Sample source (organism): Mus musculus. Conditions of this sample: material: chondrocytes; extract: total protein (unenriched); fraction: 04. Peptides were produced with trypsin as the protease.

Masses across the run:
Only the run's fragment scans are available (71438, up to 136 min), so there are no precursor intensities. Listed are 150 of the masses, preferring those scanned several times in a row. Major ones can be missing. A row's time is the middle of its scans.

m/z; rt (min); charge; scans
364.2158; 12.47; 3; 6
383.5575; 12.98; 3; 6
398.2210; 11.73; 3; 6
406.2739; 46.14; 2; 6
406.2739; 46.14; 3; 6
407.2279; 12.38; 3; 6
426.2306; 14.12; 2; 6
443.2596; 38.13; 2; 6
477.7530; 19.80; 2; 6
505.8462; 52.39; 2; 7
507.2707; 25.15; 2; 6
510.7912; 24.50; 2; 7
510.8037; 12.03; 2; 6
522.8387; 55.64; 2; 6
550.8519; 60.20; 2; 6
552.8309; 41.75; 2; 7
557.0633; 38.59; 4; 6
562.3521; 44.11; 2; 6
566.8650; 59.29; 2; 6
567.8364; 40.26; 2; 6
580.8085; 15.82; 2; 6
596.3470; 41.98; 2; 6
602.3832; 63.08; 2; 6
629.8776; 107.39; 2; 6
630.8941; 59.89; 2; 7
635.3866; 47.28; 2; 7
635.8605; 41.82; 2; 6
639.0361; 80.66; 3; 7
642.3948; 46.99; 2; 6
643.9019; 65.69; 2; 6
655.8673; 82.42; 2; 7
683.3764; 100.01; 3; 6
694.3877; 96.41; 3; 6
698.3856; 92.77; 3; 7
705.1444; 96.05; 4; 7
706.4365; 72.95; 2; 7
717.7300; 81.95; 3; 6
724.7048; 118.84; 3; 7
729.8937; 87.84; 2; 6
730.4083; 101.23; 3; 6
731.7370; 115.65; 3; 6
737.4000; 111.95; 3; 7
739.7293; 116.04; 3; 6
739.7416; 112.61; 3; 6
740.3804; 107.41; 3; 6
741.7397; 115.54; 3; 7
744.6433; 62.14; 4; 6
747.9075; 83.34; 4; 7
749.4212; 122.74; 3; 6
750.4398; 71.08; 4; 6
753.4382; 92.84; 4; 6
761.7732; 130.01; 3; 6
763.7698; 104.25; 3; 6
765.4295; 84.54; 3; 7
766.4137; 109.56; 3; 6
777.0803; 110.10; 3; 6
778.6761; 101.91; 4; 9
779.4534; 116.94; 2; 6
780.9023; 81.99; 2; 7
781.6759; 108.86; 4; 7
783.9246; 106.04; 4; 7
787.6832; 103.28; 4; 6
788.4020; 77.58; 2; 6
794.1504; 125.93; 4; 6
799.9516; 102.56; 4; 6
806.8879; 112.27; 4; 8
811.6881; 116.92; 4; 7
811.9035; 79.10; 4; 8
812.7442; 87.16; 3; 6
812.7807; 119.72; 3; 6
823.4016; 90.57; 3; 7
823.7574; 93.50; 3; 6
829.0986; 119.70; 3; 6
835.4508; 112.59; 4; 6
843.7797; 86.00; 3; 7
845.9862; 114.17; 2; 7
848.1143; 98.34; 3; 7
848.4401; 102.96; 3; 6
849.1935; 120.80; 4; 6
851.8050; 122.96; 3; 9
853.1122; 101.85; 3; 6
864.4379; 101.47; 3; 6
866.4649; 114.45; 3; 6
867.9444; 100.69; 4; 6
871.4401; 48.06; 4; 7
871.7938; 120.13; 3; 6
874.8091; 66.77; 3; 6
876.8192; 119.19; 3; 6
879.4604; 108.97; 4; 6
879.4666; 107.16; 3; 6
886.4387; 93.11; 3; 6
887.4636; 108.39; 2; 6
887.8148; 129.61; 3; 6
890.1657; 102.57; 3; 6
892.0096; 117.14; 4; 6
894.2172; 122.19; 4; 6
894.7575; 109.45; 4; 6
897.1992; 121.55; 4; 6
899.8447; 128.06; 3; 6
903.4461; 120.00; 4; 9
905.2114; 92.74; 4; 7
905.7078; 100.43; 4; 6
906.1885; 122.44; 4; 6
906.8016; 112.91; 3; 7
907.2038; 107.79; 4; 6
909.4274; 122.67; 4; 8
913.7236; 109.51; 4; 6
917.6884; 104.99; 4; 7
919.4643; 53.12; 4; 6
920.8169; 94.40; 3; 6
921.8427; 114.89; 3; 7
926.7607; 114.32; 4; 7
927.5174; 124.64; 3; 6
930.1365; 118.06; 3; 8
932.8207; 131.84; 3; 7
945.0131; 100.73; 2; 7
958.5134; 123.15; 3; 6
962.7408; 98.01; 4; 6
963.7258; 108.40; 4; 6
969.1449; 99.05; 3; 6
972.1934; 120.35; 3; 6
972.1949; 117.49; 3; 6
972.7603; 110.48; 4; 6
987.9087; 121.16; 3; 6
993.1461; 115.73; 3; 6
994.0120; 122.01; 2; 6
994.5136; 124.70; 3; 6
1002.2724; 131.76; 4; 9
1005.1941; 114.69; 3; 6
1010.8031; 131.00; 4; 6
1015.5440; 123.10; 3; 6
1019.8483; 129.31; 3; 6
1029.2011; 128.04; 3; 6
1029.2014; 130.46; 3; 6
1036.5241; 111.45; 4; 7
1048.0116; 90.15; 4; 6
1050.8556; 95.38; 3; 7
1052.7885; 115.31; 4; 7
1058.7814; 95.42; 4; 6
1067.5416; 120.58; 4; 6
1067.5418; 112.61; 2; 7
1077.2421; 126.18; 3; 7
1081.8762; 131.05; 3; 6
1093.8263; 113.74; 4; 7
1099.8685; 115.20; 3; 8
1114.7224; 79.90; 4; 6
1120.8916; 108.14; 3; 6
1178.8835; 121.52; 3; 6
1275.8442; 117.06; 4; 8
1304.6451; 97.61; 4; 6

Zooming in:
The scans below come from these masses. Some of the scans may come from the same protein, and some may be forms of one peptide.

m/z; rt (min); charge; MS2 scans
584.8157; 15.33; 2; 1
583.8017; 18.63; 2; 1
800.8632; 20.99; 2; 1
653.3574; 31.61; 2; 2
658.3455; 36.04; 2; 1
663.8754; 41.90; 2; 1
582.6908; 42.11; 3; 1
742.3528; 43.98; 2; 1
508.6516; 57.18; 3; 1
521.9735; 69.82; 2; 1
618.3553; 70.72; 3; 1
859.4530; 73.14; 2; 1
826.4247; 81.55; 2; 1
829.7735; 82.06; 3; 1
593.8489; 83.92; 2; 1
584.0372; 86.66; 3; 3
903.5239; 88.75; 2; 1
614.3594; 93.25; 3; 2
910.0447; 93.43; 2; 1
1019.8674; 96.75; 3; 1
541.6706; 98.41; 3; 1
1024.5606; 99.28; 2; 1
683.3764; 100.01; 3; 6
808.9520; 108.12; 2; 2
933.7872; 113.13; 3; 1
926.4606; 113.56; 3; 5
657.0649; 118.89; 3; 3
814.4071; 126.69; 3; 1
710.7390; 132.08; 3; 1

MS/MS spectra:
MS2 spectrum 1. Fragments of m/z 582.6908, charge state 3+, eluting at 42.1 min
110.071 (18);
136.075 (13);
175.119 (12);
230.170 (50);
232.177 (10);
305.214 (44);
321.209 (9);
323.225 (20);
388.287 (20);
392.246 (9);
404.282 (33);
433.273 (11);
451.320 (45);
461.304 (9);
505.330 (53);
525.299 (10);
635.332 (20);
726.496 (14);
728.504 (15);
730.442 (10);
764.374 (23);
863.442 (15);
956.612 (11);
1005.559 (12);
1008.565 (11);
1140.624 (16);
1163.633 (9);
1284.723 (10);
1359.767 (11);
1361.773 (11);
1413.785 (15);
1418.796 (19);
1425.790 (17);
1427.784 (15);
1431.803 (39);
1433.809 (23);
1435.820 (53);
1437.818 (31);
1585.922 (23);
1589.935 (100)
First choice: (tmtpro)-SQDEVK(tmtpro)K(tmtpro)
Conf.: very likely, 90%
Source protein: Collagen alpha-1(XII) chain (Col12a1, Q60847)
Peak annotations: 451.320 [y1+]; 392.246 [b1+]; 635.332 [b3+]; 764.374 [b4+]; 863.442 [b5+]; 305.214 [whole tag]

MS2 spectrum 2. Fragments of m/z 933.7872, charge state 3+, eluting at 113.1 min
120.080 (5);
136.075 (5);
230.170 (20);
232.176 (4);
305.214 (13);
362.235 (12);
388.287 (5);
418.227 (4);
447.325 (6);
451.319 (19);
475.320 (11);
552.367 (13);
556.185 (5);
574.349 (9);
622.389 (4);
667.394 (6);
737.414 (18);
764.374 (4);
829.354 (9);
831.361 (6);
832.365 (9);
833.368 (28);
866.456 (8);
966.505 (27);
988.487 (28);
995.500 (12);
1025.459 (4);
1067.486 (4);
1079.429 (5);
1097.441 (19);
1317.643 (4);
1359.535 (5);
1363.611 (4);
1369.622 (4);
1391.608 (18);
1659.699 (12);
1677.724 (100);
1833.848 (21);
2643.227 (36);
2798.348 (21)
First choice: (tmtpro)-GLFDEEMNEILTDPSDDTK(tmtpro) with a sodium ion in place of a proton (+21.982 Da) (unlocalised)
Conf.: very likely, 90%
Source protein: Plectin (Plec, Q9QXS1)
Peak annotations: 451.319 [y1+]; 552.367 [y2+]; 667.394 [y3+]; 966.505 [y6+]; 1317.643 [y9+]; 362.235 [b1+]; 475.320 [b2+]; 622.389 [b3+]; 737.414 [b4+]; 866.456 [b5+]; 995.500 [b6+]; 1369.622 [b9+]; 1833.848 [b13+]; 447.325 [a2+]; 120.080 [imm. F]; 305.214 [whole tag]

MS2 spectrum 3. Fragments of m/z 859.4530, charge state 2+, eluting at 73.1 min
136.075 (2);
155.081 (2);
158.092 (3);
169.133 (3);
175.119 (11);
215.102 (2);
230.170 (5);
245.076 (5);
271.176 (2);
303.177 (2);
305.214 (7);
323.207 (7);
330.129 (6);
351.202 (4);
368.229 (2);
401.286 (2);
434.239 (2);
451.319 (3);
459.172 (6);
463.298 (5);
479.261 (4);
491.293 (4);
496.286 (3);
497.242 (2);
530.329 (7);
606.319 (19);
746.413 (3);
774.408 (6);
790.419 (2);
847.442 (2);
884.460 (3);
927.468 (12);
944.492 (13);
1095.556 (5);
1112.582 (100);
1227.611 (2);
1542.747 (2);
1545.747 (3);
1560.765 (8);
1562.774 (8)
First choice: (tmtpro)-WDPAPGPVQQYR
Conf.: near certain, 99%
Source protein: Collagen alpha-1(XII) chain (Col12a1, Q60847)
Peak annotations: 175.119 [y1+]; 790.419 [y6+]; 847.442 [y7+]; 944.492 [y8+]; 1112.582 [y10+]; 1227.611 [y11+]; 491.293 [b1+]; 606.319 [b2+]; 774.408 [b4+]; 158.092 [y1-NH3+]; 927.468 [y8-NH3+]; 1095.556 [y10-NH3+]; 463.298 [a1+]; 746.413 [a4+]; 155.081 [internal-PG]; 351.202 [internal-PGPV]; 479.261 [internal-PGPVQ]; 136.075 [imm. Y]; 305.214 [whole tag]

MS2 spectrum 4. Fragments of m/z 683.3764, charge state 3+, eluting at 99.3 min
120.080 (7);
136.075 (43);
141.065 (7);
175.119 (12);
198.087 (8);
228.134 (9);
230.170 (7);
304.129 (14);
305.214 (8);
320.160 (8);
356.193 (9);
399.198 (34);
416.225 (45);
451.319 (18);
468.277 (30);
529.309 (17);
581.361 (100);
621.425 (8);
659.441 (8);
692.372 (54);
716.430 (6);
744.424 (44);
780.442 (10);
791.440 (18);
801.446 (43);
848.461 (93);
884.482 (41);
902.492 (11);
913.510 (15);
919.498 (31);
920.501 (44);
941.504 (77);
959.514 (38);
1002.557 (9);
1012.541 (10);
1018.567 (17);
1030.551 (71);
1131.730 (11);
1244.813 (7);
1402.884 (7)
First choice: (tmtpro)-YLYGTGAVAGVYLPGSR
Conf.: near certain, 99%
Source protein: Plectin (Plec, Q9QXS1)
Peak annotations: 175.119 [y1+]; 416.225 [y4+]; 529.309 [y5+]; 692.372 [y6+]; 791.440 [y7+]; 848.461 [y8+]; 919.498 [y9+]; 1018.567 [y10+]; 468.277 [b1+]; 581.361 [b2+]; 744.424 [b3+]; 801.446 [b4+]; 902.492 [b5+]; 959.514 [b6+]; 1030.551 [b7+]; 399.198 [y4-NH3+]; 884.482 [b5-H2O+]; 941.504 [b6-H2O+]; 1012.541 [b7-H2O+]; 716.430 [a3+]; 1002.557 [a7+]; 228.134 [internal-GAV]; 320.160 [internal-GVY]; 136.075 [imm. Y]; 305.214 [whole tag]

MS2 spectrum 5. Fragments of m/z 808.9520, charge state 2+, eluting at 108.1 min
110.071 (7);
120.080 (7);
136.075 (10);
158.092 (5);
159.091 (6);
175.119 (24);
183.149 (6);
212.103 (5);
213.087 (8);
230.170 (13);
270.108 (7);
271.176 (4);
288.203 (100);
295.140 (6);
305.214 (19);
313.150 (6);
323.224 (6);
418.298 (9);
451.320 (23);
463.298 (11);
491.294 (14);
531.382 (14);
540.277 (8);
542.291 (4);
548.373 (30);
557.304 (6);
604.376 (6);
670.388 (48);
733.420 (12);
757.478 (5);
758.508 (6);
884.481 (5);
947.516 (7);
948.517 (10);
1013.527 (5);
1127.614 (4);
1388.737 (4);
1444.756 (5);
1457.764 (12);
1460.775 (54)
First choice: (tmtpro)-WLEVDIGPDIR
Conf.: near certain, 99%
Source protein: Protein RRP5 homolog (Pdcd11, Q6NS46)
Peak annotations: 175.119 [y1+]; 288.203 [y2+]; 557.304 [y5+]; 670.388 [y6+]; 884.481 [y8+]; 1013.527 [y9+]; 491.294 [b1+]; 604.376 [b2+]; 733.420 [b3+]; 947.516 [b5+]; 158.092 [y1-NH3+]; 271.176 [y2-NH3+]; 540.277 [y5-NH3+]; 463.298 [a1+]; 213.087 [internal-PD]; 270.108 [internal-GPD]; 159.091 [imm. W]; 305.214 [whole tag]

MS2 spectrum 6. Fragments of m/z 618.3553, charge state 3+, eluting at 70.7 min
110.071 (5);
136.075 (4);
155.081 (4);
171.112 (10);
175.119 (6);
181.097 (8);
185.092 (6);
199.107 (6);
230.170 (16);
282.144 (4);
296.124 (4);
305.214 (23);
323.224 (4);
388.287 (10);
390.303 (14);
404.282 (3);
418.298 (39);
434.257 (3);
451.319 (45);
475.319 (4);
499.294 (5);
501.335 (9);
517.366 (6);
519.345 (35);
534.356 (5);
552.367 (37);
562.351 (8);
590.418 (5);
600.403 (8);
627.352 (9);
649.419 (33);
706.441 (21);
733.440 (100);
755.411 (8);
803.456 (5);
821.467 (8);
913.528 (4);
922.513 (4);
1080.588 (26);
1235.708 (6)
First choice: (tmtpro)-ITVDPTTDGPTK(tmtpro)
Conf.: near certain, 99%
Source protein: Collagen alpha-1(XII) chain (Col12a1, Q60847)
Peak annotations: 451.319 [y1+]; 552.367 [y2+]; 649.419 [y3+]; 706.441 [y4+]; 821.467 [y5+]; 922.513 [y6+]; 418.298 [b1+]; 519.345 [b2+]; 733.440 [b4+]; 534.356 [y2-H2O+]; 803.456 [y5-H2O+]; 501.335 [b2-H2O+]; 600.403 [b3-H2O+]; 913.528 [b6-H2O+]; 390.303 [a1+]; 590.418 [a3+]; 155.081 [internal-GP]; 171.112 [internal-PT-CO]; 181.097 [internal-PT-H2O]; 199.107 [internal-PT]; 305.214 [whole tag]

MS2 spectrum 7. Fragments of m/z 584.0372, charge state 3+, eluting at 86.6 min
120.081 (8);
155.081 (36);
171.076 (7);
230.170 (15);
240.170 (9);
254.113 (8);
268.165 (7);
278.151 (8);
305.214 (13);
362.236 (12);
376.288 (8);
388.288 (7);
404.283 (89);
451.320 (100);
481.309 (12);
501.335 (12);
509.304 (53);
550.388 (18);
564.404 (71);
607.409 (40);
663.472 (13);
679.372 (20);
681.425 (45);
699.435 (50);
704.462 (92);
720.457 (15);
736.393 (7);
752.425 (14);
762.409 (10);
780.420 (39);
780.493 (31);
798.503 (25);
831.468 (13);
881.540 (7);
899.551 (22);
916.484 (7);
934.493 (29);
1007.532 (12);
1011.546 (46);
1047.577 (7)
First choice: (tmtpro)-VPPTVTSTVLK(tmtpro)
Conf.: near certain, 99%
Source protein: Collagen alpha-1(XII) chain (Col12a1, Q60847)
Peak annotations: 451.320 [y1+]; 564.404 [y2+]; 663.472 [y3+]; 404.283 [b1+]; 501.335 [b2+]; 699.435 [b4+]; 798.503 [b5+]; 899.551 [b6+]; 681.425 [b4-H2O+]; 780.493 [b5-H2O+]; 881.540 [b6-H2O+]; 376.288 [a1+]; 305.214 [whole tag]

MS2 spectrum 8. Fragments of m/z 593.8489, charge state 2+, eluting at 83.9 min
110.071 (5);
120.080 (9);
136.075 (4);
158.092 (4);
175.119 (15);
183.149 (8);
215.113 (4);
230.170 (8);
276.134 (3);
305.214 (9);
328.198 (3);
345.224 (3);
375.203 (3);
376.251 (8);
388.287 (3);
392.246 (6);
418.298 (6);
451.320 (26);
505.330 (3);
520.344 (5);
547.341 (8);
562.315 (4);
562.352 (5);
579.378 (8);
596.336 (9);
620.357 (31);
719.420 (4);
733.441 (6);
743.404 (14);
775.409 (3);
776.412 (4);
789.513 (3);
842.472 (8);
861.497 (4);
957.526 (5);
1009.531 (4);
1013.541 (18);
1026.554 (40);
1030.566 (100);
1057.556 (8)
First choice: (tmtpro)-YGAFVLGR
Conf.: near certain, 99%
Source protein: Protein RRP5 homolog (Pdcd11, Q6NS46)
Peak annotations: 175.119 [y1+]; 345.224 [y3+]; 719.420 [y7+]; 596.336 [b3+]; 743.404 [b4+]; 842.472 [b5+]; 158.092 [y1-NH3+]; 215.113 [y2-NH3+]; 328.198 [y3-NH3+]; 120.080 [imm. F]; 136.075 [imm. Y]; 305.214 [whole tag]

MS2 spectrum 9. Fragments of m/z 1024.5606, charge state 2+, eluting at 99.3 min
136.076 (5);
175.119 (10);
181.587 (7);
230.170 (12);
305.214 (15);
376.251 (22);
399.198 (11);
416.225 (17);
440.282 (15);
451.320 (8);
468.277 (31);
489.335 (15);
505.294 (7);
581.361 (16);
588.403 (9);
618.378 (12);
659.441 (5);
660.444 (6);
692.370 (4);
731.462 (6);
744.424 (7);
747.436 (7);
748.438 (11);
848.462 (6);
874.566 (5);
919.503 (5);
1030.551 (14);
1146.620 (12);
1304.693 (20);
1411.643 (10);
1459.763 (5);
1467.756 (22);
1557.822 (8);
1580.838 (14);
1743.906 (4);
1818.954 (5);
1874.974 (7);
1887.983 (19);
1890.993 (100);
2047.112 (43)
Same neutral mass as scan 4, at another charge and at about the same time. Recurring here: that scan's b2+, b3+, b7+, y1+, y4+, y6+, y8+ and y9+.
First choice: (tmtpro)-YLYGTGAVAGVYLPGSR
Conf.: near certain, 99%
Source protein: Plectin (Plec, Q9QXS1)
Peak annotations: 175.119 [y1+]; 416.225 [y4+]; 692.370 [y6+]; 848.462 [y8+]; 919.503 [y9+]; 1146.620 [y12+]; 1304.693 [y14+]; 1467.756 [y15+]; 1580.838 [y16+]; 468.277 [b1+]; 581.361 [b2+]; 744.424 [b3+]; 1030.551 [b7+]; 399.198 [y4-NH3+]; 440.282 [a1+]; 136.076 [imm. Y]; 305.214 [whole tag]

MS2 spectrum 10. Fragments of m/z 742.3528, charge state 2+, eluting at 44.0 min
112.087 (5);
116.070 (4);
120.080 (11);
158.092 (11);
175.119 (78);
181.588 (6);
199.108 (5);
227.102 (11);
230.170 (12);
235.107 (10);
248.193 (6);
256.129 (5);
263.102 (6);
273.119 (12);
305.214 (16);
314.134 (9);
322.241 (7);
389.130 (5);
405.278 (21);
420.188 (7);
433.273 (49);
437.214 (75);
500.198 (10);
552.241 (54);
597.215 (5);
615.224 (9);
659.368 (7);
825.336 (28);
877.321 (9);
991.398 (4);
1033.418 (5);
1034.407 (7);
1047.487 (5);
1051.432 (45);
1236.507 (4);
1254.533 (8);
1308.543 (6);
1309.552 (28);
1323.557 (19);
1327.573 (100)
First choice: (tmtpro)-QPESADDFDR
Conf.: near certain, 99%
Source protein: Protein RRP5 homolog (Pdcd11, Q6NS46)
Peak annotations: 175.119 [y1+]; 437.214 [y3+]; 552.241 [y4+]; 825.336 [y7+]; 1051.432 [y9+]; 433.273 [b1+]; 659.368 [b3+]; 1047.487 [b7+]; 158.092 [y1-NH3+]; 273.119 [y2-NH3+]; 420.188 [y3-NH3+]; 1033.418 [y9-H2O+]; 1034.407 [y9-NH3+]; 405.278 [a1+]; 199.108 [internal-PE-CO]; 227.102 [internal-PE]; 235.107 [internal-DF-CO]; 263.102 [internal-DF]; 314.134 [internal-PES]; 389.130 [internal-SADD]; 500.198 [internal-PESAD]; 615.224 [internal-PESADD]; 112.087 [imm. R-NH3]; 120.080 [imm. F]; 305.214 [whole tag]

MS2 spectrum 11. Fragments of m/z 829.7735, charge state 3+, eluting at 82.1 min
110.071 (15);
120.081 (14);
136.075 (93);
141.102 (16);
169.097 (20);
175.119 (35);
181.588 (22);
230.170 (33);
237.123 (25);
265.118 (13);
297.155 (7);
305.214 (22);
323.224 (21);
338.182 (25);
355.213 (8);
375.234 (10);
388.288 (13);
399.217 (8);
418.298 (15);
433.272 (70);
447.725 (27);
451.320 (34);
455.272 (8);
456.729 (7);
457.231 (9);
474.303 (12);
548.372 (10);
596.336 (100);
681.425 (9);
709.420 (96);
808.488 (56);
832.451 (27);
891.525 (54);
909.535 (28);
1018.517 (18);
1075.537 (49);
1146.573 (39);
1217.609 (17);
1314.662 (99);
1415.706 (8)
First choice: (tmtpro)-QYLVTYTPAAGGETQEVTVR
Conf.: near certain, 99%
Source protein: Collagen alpha-1(XII) chain (Col12a1, Q60847)
Peak annotations: 175.119 [y1+]; 375.234 [y3+]; 474.303 [y4+]; 832.451 [y7+]; 1018.517 [y9+]; 1075.537 [y10+]; 1146.573 [y11+]; 1217.609 [y12+]; 1314.662 [y13+]; 1415.706 [y14+]; 433.272 [b1+]; 596.336 [b2+]; 709.420 [b3+]; 808.488 [b4+]; 909.535 [b5+]; 891.525 [b5-H2O+]; 681.425 [a3+]; 141.102 [internal-PA-CO]; 169.097 [internal-PA]; 237.123 [internal-TY-CO]; 265.118 [internal-TY]; 297.155 [internal-PAAG]; 136.075 [imm. Y]; 305.214 [whole tag]

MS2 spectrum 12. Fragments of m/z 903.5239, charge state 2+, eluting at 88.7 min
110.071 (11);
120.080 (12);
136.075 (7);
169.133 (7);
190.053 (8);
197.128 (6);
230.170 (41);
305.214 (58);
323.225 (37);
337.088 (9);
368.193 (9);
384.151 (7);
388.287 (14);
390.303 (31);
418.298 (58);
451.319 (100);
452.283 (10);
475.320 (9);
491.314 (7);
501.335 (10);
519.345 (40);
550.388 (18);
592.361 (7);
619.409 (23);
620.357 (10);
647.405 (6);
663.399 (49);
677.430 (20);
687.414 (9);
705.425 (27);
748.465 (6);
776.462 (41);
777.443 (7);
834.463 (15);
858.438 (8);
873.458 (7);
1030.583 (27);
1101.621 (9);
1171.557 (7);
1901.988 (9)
First choice: (tmtpro)-ITWAPVGNPDK(tmtpro)
Conf.: near certain, 99%
Source protein: Collagen alpha-1(XII) chain (Col12a1, Q60847)
Peak annotations: 451.319 [y1+]; 663.399 [y3+]; 777.443 [y4+]; 834.463 [y5+]; 1030.583 [y7+]; 1101.621 [y8+]; 418.298 [b1+]; 519.345 [b2+]; 705.425 [b3+]; 776.462 [b4+]; 501.335 [b2-H2O+]; 687.414 [b3-H2O+]; 390.303 [a1+]; 677.430 [a3+]; 748.465 [a4+]; 169.133 [internal-PV-CO]; 197.128 [internal-PV]; 368.193 [internal-PVGN]; 384.151 [internal-GNPD]; 305.214 [whole tag]

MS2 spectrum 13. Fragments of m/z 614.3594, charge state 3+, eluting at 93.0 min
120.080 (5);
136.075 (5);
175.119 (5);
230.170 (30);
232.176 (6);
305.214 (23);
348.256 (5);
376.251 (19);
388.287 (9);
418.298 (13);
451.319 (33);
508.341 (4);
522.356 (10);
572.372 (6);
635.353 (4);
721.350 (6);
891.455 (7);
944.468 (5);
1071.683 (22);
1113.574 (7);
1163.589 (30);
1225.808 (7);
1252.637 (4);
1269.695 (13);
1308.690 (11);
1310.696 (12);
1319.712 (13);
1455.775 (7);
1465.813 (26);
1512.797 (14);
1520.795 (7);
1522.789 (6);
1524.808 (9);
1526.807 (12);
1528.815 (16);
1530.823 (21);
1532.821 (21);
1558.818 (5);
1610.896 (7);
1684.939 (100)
First choice: (tmtpro)-APVPASELLDAK(tmtpro) plus a sodium ion in place of a proton (+21.982 Da), site not determined
Conf.: toss-up, 40%
Source protein: Plectin (Plec, Q9QXS1), if the peptide is right
Peak annotations: 451.319 [y1+]; 522.356 [y2+]; 1269.695 [y9+]; 635.353 [y9++]; 1465.813 [y11+]; 376.251 [b1+]; 572.372 [b3+]; 1319.712 [b10+]; 348.256 [a1+]; 305.214 [whole tag]

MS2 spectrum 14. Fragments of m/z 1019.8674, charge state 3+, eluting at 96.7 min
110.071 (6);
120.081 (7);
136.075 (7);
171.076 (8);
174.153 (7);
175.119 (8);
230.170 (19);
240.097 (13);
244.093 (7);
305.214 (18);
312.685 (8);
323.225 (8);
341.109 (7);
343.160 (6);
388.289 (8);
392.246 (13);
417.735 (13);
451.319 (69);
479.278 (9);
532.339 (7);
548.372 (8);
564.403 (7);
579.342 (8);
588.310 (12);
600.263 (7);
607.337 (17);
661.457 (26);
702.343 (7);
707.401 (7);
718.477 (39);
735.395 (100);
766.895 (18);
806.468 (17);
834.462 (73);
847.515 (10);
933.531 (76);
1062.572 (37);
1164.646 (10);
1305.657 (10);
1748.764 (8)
First choice: (tmtpro)-SSQQVVEQDNLFDVSTEEGPIK(tmtpro)
Conf.: near certain, 99%
Source protein: Protein RRP5 homolog (Pdcd11, Q6NS46)
Peak annotations: 451.319 [y1+]; 564.403 [y2+]; 661.457 [y3+]; 718.477 [y4+]; 847.515 [y5+]; 1164.646 [y8+]; 392.246 [b1+]; 479.278 [b2+]; 607.337 [b3+]; 735.395 [b4+]; 834.462 [b5+]; 933.531 [b6+]; 1062.572 [b7+]; 1305.657 [b9+]; 579.342 [a3+]; 707.401 [a4+]; 806.468 [a5+]; 244.093 [internal-QD]; 343.160 [internal-DNL]; 120.081 [imm. F]; 305.214 [whole tag]

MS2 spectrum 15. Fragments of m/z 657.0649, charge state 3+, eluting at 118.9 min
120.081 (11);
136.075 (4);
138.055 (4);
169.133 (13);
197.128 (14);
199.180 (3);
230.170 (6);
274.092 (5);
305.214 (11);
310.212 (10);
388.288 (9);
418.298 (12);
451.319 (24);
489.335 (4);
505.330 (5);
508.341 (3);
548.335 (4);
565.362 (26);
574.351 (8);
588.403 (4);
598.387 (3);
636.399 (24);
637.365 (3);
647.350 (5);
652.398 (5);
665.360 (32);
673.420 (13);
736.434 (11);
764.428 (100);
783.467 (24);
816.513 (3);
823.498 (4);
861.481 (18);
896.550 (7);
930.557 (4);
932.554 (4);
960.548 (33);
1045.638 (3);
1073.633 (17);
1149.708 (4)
First choice: (tmtpro)-LSC(cam)VPVLIFANK(tmtpro)
Conf.: near certain, 99%
Source protein: ADP-ribosylation factor-like protein 3 (Arl3, Q9WUL7)
Peak annotations: 451.319 [y1+]; 565.362 [y2+]; 636.399 [y3+]; 783.467 [y4+]; 896.550 [y5+]; 418.298 [b1+]; 505.330 [b2+]; 665.360 [b3+]; 764.428 [b4+]; 861.481 [b5+]; 960.548 [b6+]; 1073.633 [b7+]; 548.335 [y2-NH3+]; 647.350 [b3-H2O+]; 637.365 [a3+]; 736.434 [a4+]; 932.554 [a6+]; 1045.638 [a7+]; 169.133 [internal-VP-CO]; 197.128 [internal-VP]; 310.212 [internal-PVL]; 120.081 [imm. F]; 305.214 [whole tag]

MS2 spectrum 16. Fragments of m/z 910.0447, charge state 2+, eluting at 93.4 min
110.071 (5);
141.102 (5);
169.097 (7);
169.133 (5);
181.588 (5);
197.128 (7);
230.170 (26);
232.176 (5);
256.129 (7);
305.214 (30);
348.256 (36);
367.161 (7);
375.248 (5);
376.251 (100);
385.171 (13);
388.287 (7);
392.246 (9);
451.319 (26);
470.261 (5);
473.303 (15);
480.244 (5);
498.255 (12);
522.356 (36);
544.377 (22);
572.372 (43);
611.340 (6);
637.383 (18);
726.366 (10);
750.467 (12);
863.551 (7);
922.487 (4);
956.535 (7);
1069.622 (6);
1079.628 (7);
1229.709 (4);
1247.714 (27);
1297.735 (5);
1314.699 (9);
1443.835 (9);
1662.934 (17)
First choice: (tmtpro)-APVPASELLDAK(tmtpro)
Conf.: near certain, 99%
Source protein: Plectin (Plec, Q9QXS1)
Peak annotations: 451.319 [y1+]; 522.356 [y2+]; 637.383 [y3+]; 750.467 [y4+]; 863.551 [y5+]; 1079.628 [y7+]; 1247.714 [y9+]; 1443.835 [y11+]; 376.251 [b1+]; 473.303 [b2+]; 572.372 [b3+]; 956.535 [b7+]; 1069.622 [b8+]; 1297.735 [b10+]; 1229.709 [y9-H2O+]; 348.256 [a1+]; 544.377 [a3+]; 141.102 [internal-PA-CO]; 169.097 [internal-PA]; 169.133 [internal-PV-CO]; 197.128 [internal-PV]; 256.129 [internal-PAS]; 385.171 [internal-PASE]; 498.255 [internal-PASEL]; 611.340 [internal-PASELL]; 305.214 [whole tag]

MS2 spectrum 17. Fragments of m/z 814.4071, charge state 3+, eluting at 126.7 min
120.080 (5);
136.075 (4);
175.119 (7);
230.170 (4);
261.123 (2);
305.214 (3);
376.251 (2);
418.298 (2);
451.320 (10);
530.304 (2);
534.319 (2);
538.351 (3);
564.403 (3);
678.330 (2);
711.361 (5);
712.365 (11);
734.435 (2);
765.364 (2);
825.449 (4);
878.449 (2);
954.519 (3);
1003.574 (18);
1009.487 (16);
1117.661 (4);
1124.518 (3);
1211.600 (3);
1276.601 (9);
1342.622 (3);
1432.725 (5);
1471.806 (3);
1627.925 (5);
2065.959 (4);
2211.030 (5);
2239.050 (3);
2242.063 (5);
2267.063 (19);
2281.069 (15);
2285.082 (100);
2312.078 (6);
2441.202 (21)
First choice: (tmtpro)-AGTLSITEFADMLSGNAGGFR, carrying a sodium ion in place of a proton (+21.982 Da) at an undetermined site
Conf.: very likely, 90%
Source protein: Plectin (Plec, Q9QXS1)
Peak annotations: 175.119 [y1+]; 678.330 [y7+]; 765.364 [y8+]; 878.449 [y9+]; 1009.487 [y10+]; 1124.518 [y11+]; 1342.622 [y13+]; 2065.959 [y20+]; 376.251 [b1+]; 534.319 [b3+]; 734.435 [b5+]; 1432.725 [b11+]; 2441.202 [precursor+]; 120.080 [imm. F]; 305.214 [whole tag]

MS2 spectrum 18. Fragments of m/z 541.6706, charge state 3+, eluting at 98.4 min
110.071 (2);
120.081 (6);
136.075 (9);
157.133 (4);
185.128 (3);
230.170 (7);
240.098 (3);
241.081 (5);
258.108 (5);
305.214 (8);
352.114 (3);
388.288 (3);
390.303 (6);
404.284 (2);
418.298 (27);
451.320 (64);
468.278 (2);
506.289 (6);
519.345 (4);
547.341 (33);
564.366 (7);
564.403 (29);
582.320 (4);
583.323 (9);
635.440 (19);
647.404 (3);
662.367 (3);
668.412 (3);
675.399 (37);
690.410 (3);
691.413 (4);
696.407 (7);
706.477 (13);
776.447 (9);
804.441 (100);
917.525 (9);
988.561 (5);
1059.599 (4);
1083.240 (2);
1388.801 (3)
First choice: (tmtpro)-IEQELAAIK(tmtpro)
Conf.: near certain, 99%
Source protein: Collagen alpha-1(XII) chain (Col12a1, Q60847)
Peak annotations: 451.320 [y1+]; 564.403 [y2+]; 635.440 [y3+]; 706.477 [y4+]; 418.298 [b1+]; 547.341 [b2+]; 675.399 [b3+]; 804.441 [b4+]; 917.525 [b5+]; 988.561 [b6+]; 1059.599 [b7+]; 390.303 [a1+]; 519.345 [a2+]; 647.404 [a3+]; 776.447 [a4+]; 157.133 [internal-LA-CO]; 185.128 [internal-LA]; 240.098 [internal-EQ-H2O]; 258.108 [internal-EQ]; 305.214 [whole tag]

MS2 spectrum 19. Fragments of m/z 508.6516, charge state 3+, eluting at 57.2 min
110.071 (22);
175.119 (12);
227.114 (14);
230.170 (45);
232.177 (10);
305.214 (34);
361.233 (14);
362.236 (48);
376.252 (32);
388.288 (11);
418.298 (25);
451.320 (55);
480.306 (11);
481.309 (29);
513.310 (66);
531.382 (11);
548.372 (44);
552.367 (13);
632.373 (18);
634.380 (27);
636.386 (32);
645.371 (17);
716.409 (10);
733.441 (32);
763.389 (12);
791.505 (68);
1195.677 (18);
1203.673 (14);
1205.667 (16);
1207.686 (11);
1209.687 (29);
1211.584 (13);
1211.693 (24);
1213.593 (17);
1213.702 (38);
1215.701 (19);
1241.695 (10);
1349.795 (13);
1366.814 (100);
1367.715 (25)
First choice: (tmtpro)-LLSDSRPK(tmtpro)
Conf.: near certain, 98%
Source protein: Protein RRP5 homolog (Pdcd11, Q6NS46)
Peak annotations: 451.320 [y1+]; 548.372 [y2+]; 791.505 [y4+]; 418.298 [b1+]; 531.382 [b2+]; 733.441 [b4+]; 305.214 [whole tag]

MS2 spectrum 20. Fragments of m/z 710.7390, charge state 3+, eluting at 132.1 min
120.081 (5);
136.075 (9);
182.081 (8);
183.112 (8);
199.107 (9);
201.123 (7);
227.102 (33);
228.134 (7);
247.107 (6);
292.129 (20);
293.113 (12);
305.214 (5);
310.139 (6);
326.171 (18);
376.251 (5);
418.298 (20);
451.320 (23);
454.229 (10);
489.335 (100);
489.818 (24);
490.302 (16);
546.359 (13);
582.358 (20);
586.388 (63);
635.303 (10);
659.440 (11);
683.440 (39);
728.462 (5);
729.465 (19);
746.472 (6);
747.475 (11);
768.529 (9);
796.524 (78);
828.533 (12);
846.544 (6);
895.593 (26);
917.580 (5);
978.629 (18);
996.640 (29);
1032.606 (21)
First choice: (tmtpro)-LAPPLVTLLSGEPEVQY
Conf.: near certain, 99%
Source protein: AP-2 complex subunit beta (Ap2b1, Q9DBG3)
Peak annotations: 182.081 [y1+]; 310.139 [y2+]; 635.303 [y5+]; 418.298 [b1+]; 489.335 [b2+]; 586.388 [b3+]; 683.440 [b4+]; 796.524 [b5+]; 895.593 [b6+]; 996.640 [b7+]; 292.129 [y2-H2O+]; 293.113 [y2-NH3+]; 978.629 [b7-H2O+]; 768.529 [a5+]; 183.112 [internal-VT-H2O]; 199.107 [internal-EP-CO]; 201.123 [internal-VT]; 227.102 [internal-EP]; 228.134 [internal-VQ]; 326.171 [internal-PEV]; 454.229 [internal-PEVQ]; 136.075 [imm. Y]; 305.214 [whole tag]

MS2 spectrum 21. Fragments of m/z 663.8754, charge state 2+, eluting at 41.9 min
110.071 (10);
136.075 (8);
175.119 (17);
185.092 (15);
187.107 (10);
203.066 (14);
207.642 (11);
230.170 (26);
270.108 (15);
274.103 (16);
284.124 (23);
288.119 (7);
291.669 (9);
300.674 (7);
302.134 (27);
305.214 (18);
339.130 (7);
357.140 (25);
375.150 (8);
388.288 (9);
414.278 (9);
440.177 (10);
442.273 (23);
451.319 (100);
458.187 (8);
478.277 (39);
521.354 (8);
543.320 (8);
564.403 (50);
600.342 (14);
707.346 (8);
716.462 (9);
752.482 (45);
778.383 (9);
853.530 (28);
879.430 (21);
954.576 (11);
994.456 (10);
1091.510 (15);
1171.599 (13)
First choice: VSDATTSTLK(tmtpro)
Conf.: near certain, 99%
Source protein: Collagen alpha-1(XII) chain (Col12a1, Q60847)
Peak annotations: 451.319 [y1+]; 564.403 [y2+]; 752.482 [y4+]; 853.530 [y5+]; 954.576 [y6+]; 187.107 [b2+]; 302.134 [b3+]; 284.124 [b3-H2O+]; 203.066 [internal-SD]; 270.108 [internal-DAT-H2O]; 274.103 [internal-SDA]; 288.119 [internal-DAT]; 375.150 [internal-SDAT]; 305.214 [whole tag]

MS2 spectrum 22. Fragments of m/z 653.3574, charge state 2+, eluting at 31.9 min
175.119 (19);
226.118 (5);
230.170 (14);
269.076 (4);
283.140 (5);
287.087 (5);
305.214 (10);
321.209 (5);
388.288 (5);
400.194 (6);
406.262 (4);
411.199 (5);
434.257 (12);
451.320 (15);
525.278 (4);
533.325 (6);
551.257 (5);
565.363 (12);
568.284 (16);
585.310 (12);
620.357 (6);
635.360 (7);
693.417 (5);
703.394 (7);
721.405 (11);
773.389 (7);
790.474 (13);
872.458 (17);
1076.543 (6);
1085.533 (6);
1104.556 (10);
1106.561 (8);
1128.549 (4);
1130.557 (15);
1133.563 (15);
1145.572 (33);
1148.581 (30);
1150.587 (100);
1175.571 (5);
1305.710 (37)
First choice: (tmtpro)-EVSTPANQR
Conf.: near certain, 99%
Source protein: Collagen alpha-1(XII) chain (Col12a1, Q60847)
Peak annotations: 175.119 [y1+]; 585.310 [y5+]; 773.389 [y7+]; 872.458 [y8+]; 434.257 [b1+]; 533.325 [b2+]; 620.357 [b3+]; 721.405 [b4+]; 400.194 [y3-NH3+]; 568.284 [y5-NH3+]; 703.394 [b4-H2O+]; 406.262 [a1+]; 1305.710 [precursor+]; 283.140 [internal-PAN]; 411.199 [internal-PANQ]; 305.214 [whole tag]

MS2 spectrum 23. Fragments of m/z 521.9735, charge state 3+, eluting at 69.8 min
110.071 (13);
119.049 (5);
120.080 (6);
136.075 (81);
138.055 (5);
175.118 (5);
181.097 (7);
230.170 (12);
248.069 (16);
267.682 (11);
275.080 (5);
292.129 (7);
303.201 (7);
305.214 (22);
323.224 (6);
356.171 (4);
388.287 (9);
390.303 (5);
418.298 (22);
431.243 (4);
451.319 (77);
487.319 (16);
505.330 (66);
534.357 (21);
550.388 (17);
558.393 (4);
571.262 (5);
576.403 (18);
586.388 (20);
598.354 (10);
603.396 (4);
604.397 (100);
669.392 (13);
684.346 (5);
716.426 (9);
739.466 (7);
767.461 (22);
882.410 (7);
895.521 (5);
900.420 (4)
First choice: (tmtpro)-LSVYQAM(ox)K(tmtpro)
Conf.: near certain, 99%
Source protein: Plectin (Plec, Q9QXS1)
Peak annotations: 451.319 [y1+]; 598.354 [y2+]; 669.392 [y3+]; 418.298 [b1+]; 505.330 [b2+]; 604.397 [b3+]; 767.461 [b4+]; 895.521 [b5+]; 534.357 [y2-CH4SO+]; 487.319 [b2-H2O+]; 586.388 [b3-H2O+]; 390.303 [a1+]; 576.403 [a3+]; 739.466 [a4+]; 292.129 [internal-YQ]; 136.075 [imm. Y]; 305.214 [whole tag]

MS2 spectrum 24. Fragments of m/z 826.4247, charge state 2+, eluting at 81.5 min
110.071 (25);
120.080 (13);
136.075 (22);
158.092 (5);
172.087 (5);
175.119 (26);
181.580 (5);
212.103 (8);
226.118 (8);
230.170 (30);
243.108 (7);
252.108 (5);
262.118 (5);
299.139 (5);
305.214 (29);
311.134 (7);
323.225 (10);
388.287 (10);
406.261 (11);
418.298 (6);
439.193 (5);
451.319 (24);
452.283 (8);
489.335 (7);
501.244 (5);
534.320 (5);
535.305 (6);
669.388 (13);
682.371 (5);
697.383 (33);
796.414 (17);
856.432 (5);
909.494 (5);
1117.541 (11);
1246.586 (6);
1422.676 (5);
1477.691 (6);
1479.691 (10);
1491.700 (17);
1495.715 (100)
First choice: (tmtpro)-TEFNLNQYYR
Conf.: near certain, 99%
Source protein: Collagen alpha-1(XII) chain (Col12a1, Q60847)
Peak annotations: 175.119 [y1+]; 501.244 [y3+]; 856.432 [y6+]; 1117.541 [y8+]; 1246.586 [y9+]; 406.261 [b1+]; 535.305 [b2+]; 682.371 [b3+]; 796.414 [b4+]; 909.494 [b5+]; 158.092 [y1-NH3+]; 120.080 [imm. F]; 136.075 [imm. Y]; 305.214 [whole tag]

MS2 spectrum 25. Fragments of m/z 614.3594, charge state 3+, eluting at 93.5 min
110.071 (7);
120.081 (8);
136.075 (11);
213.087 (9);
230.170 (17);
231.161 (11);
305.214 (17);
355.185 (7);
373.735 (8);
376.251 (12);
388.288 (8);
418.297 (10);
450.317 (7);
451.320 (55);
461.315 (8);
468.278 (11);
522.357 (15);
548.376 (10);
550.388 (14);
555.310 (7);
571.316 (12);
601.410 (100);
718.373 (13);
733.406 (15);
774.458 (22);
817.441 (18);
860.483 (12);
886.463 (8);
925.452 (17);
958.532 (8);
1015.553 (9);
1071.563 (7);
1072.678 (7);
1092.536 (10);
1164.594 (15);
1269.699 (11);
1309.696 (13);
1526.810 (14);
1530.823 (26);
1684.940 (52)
First choice: (tmtpro)-APVPASELLDAK(tmtpro) with a sodium ion in place of a proton (+21.982 Da); the site is not settled
Conf.: toss-up, 40%
Source protein: Plectin (Plec, Q9QXS1), if the peptide is right
Peak annotations: 451.320 [y1+]; 522.357 [y2+]; 1269.699 [y9+]; 733.406 [y11++]; 376.251 [b1+]; 305.214 [whole tag]

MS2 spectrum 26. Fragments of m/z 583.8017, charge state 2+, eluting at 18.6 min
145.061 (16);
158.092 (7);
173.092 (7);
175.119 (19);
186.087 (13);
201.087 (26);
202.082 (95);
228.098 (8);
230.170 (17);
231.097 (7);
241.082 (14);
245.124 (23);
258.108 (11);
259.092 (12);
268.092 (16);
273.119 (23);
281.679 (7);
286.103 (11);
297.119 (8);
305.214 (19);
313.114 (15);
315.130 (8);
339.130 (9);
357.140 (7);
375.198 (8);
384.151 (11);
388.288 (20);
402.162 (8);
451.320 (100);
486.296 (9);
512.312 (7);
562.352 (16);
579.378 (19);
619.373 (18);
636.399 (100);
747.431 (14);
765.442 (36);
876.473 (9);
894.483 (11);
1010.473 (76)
First choice: SGGAEEGQK(tmtpro)
Conf.: near certain, 99%
Source protein: Protein RRP5 homolog (Pdcd11, Q6NS46)
Peak annotations: 451.320 [y1+]; 579.378 [y2+]; 636.399 [y3+]; 765.442 [y4+]; 894.483 [y5+]; 145.061 [b2+]; 202.082 [b3+]; 273.119 [b4+]; 402.162 [b5+]; 562.352 [y2-NH3+]; 619.373 [y3-NH3+]; 747.431 [y4-H2O+]; 876.473 [y5-H2O+]; 384.151 [b5-H2O+]; 245.124 [a4+]; 158.092 [internal-GQ-CO]; 173.092 [internal-AE-CO]; 186.087 [internal-GQ]; 201.087 [internal-AE]; 231.097 [internal-EE-CO]; 241.082 [internal-EE-H2O]; 258.108 [internal-GAE]; 259.092 [internal-EE]; 297.119 [internal-EGQ-H2O]; 315.130 [internal-EGQ]; 305.214 [whole tag]

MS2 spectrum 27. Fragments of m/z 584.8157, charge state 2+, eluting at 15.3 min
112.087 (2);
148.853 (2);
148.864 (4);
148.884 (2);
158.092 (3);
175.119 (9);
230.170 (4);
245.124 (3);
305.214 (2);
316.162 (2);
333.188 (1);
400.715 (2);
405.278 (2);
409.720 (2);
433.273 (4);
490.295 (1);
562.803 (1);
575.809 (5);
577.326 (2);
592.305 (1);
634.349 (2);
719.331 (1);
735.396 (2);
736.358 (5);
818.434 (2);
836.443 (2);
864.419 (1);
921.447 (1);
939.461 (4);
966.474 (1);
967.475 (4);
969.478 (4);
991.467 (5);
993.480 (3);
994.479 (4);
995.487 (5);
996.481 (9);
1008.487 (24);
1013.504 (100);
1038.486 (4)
First choice: (tmtpro)-QGSGTTASR
Conf.: near certain, 99%
Source protein: Collagen alpha-1(XII) chain (Col12a1, Q60847)
Peak annotations: 175.119 [y1+]; 333.188 [y3+]; 592.305 [y6+]; 736.358 [y8+]; 433.273 [b1+]; 490.295 [b2+]; 577.326 [b3+]; 634.349 [b4+]; 735.396 [b5+]; 836.443 [b6+]; 158.092 [y1-NH3+]; 245.124 [y2-NH3+]; 316.162 [y3-NH3+]; 719.331 [y8-NH3+]; 818.434 [b6-H2O+]; 405.278 [a1+]; 575.809 [precursor-H2O++]; 112.087 [imm. R-NH3]; 305.214 [whole tag]

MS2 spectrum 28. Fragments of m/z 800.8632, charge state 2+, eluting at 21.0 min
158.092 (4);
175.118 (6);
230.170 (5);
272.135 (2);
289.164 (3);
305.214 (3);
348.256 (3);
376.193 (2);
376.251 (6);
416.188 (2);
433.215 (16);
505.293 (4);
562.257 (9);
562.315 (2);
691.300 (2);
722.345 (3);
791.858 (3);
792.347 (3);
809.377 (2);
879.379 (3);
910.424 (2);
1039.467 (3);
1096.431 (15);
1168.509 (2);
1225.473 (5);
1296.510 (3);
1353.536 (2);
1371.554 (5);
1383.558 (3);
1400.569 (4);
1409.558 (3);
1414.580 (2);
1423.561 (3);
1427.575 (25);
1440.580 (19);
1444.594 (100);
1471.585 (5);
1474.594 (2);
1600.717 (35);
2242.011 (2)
First choice: (tmtpro)-AEGC(cam)STEEGSGGR
Conf.: near certain, 99%
Source protein: Cleavage and polyadenylation specificity factor subunit 1 (Cpsf1, Q9EPU4)
Peak annotations: 175.118 [y1+]; 289.164 [y3+]; 376.193 [y4+]; 433.215 [y5+]; 562.257 [y6+]; 691.300 [y7+]; 792.347 [y8+]; 879.379 [y9+]; 1096.431 [y11+]; 1225.473 [y12+]; 376.251 [b1+]; 505.293 [b2+]; 562.315 [b3+]; 722.345 [b4+]; 809.377 [b5+]; 910.424 [b6+]; 1039.467 [b7+]; 1168.509 [b8+]; 158.092 [y1-NH3+]; 272.135 [y3-NH3+]; 416.188 [y5-NH3+]; 348.256 [a1+]; 791.858 [precursor-H2O++]; 1600.717 [precursor+]; 305.214 [whole tag]

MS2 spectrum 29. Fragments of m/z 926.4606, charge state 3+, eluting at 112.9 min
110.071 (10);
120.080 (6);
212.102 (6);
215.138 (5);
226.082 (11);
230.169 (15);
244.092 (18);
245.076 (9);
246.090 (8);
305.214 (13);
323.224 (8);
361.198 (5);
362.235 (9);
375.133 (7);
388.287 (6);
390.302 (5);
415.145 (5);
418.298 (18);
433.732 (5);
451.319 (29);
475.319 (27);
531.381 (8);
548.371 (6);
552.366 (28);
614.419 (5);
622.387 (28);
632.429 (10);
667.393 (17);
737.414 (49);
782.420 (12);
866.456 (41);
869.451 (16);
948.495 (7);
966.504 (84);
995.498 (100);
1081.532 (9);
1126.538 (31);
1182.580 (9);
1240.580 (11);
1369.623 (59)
Relative to scan 2, the neutral mass is about 21.98 Da lighter. The peaks in common include that scan's b4+, b5+, b6+, b9+, y1+, y2+, y3+ and y6+.
First choice: (tmtpro)-GLFDEEMNEILTDPSDDTK(tmtpro)
Conf.: near certain, 99%
Source protein: Plectin (Plec, Q9QXS1)
Peak annotations: 451.319 [y1+]; 552.366 [y2+]; 667.393 [y3+]; 782.420 [y4+]; 869.451 [y5+]; 966.504 [y6+]; 1081.532 [y7+]; 1182.580 [y8+]; 362.235 [b1+]; 475.319 [b2+]; 622.387 [b3+]; 737.414 [b4+]; 866.456 [b5+]; 995.498 [b6+]; 1126.538 [b7+]; 1240.580 [b8+]; 1369.623 [b9+]; 948.495 [y6-H2O+]; 215.138 [internal-LT]; 226.082 [internal-NE-H2O]; 244.092 [internal-NE]; 245.076 [internal-DE]; 246.090 [internal-MN]; 375.133 [internal-EMN]; 415.145 [internal-DPSD]; 120.080 [imm. F]; 305.214 [whole tag]

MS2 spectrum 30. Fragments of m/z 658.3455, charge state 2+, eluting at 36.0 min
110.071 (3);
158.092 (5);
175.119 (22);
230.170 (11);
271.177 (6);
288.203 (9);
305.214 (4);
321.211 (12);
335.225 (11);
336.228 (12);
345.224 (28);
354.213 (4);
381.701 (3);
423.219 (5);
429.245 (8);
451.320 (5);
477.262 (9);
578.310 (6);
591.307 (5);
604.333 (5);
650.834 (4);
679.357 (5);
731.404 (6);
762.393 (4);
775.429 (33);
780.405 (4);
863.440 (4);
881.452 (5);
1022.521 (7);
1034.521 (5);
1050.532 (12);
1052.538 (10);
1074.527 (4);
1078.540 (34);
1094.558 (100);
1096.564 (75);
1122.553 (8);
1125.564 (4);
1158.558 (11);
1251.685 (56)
First choice: (tmtpro)-GDTTTTM(ox)LR
Conf.: very likely, 90%
Source protein: Collagen alpha-1(XII) chain (Col12a1, Q60847)
Peak annotations: 175.119 [y1+]; 288.203 [y2+]; 477.262 [b2+]; 578.310 [b3+]; 679.357 [b4+]; 780.405 [b5+]; 881.452 [b6+]; 158.092 [y1-NH3+]; 271.177 [y2-NH3+]; 775.429 [y7-CH4SO+]; 762.393 [b5-H2O+]; 863.440 [b6-H2O+]; 305.214 [whole tag]

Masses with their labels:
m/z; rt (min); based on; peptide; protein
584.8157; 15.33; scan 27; (tmtpro)-QGSGTTASR; Col12a1
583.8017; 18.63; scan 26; SGGAEEGQK(tmtpro); Pdcd11
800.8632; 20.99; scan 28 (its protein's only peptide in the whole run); (tmtpro)-AEGC(cam)STEEGSGGR; Cpsf1 (rests on one peptide)
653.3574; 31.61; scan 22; (tmtpro)-EVSTPANQR; Col12a1
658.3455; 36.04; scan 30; (tmtpro)-GDTTTTM(ox)LR; Col12a1
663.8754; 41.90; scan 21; VSDATTSTLK(tmtpro); Col12a1
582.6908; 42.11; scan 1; (tmtpro)-SQDEVK(tmtpro)K(tmtpro); Col12a1
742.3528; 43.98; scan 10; (tmtpro)-QPESADDFDR; Pdcd11
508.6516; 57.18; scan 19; (tmtpro)-LLSDSRPK(tmtpro); Pdcd11
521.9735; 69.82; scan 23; (tmtpro)-LSVYQAM(ox)K(tmtpro); Plec
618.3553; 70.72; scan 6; (tmtpro)-ITVDPTTDGPTK(tmtpro); Col12a1
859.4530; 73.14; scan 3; (tmtpro)-WDPAPGPVQQYR; Col12a1
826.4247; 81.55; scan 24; (tmtpro)-TEFNLNQYYR; Col12a1
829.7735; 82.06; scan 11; (tmtpro)-QYLVTYTPAAGGETQEVTVR; Col12a1
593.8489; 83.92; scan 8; (tmtpro)-YGAFVLGR; Pdcd11
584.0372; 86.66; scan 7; (tmtpro)-VPPTVTSTVLK(tmtpro); Col12a1
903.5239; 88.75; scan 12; (tmtpro)-ITWAPVGNPDK(tmtpro); Col12a1
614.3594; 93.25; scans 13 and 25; (tmtpro)-APVPASELLDAK(tmtpro) + a sodium ion in place of a proton (+21.982 Da) (site open) (only a guess); Plec, if the peptide is right
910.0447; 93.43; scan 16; (tmtpro)-APVPASELLDAK(tmtpro); Plec
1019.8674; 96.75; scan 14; (tmtpro)-SSQQVVEQDNLFDVSTEEGPIK(tmtpro); Pdcd11
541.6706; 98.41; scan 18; (tmtpro)-IEQELAAIK(tmtpro); Col12a1
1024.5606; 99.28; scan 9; (tmtpro)-YLYGTGAVAGVYLPGSR; Plec
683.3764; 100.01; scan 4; (tmtpro)-YLYGTGAVAGVYLPGSR; Plec
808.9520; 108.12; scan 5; (tmtpro)-WLEVDIGPDIR; Pdcd11
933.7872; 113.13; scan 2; (tmtpro)-GLFDEEMNEILTDPSDDTK(tmtpro) with a sodium ion in place of a proton (+21.982 Da); the site is not settled; Plec
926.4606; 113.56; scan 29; (tmtpro)-GLFDEEMNEILTDPSDDTK(tmtpro); Plec
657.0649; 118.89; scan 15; (tmtpro)-LSC(cam)VPVLIFANK(tmtpro); Arl3
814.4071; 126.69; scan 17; (tmtpro)-AGTLSITEFADMLSGNAGGFR, carrying a sodium ion in place of a proton (+21.982 Da) at an undetermined site; Plec
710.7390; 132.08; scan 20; (tmtpro)-LAPPLVTLLSGEPEVQY; Ap2b1

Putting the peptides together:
- Scans 1, 3, 6, 7, 11, 12, 18, 21, 22, 24, 27 and 30: 12 peptides of Collagen alpha-1(XII) chain (Col12a1, Q60847). These scans cover residues 57-68, 190-199, 620-628, 767-775, 822-831, 843-871, 1043-1053, 1078-1086, 1687-1697, 1956-1967 and 2439-2445 of its 3120 residues.
- Scans 2, 4, 9, 16, 17, 23 and 29: 5 peptides of Plectin (Plec, Q9QXS1). These scans cover residues 3454-3465, 3829-3845, 4091-4098, 4214-4232 and 4368-4388 of its 4691 residues. Scans 13 and 25 may belong here too.
- Scans 5, 8, 10, 14, 19 and 26: 6 peptides of Protein RRP5 homolog (Pdcd11, Q6NS46). These scans cover residues 22-43, 612-619, 1176-1186, 1429-1437, 1592-1601 and 1722-1729 of its 1862 residues.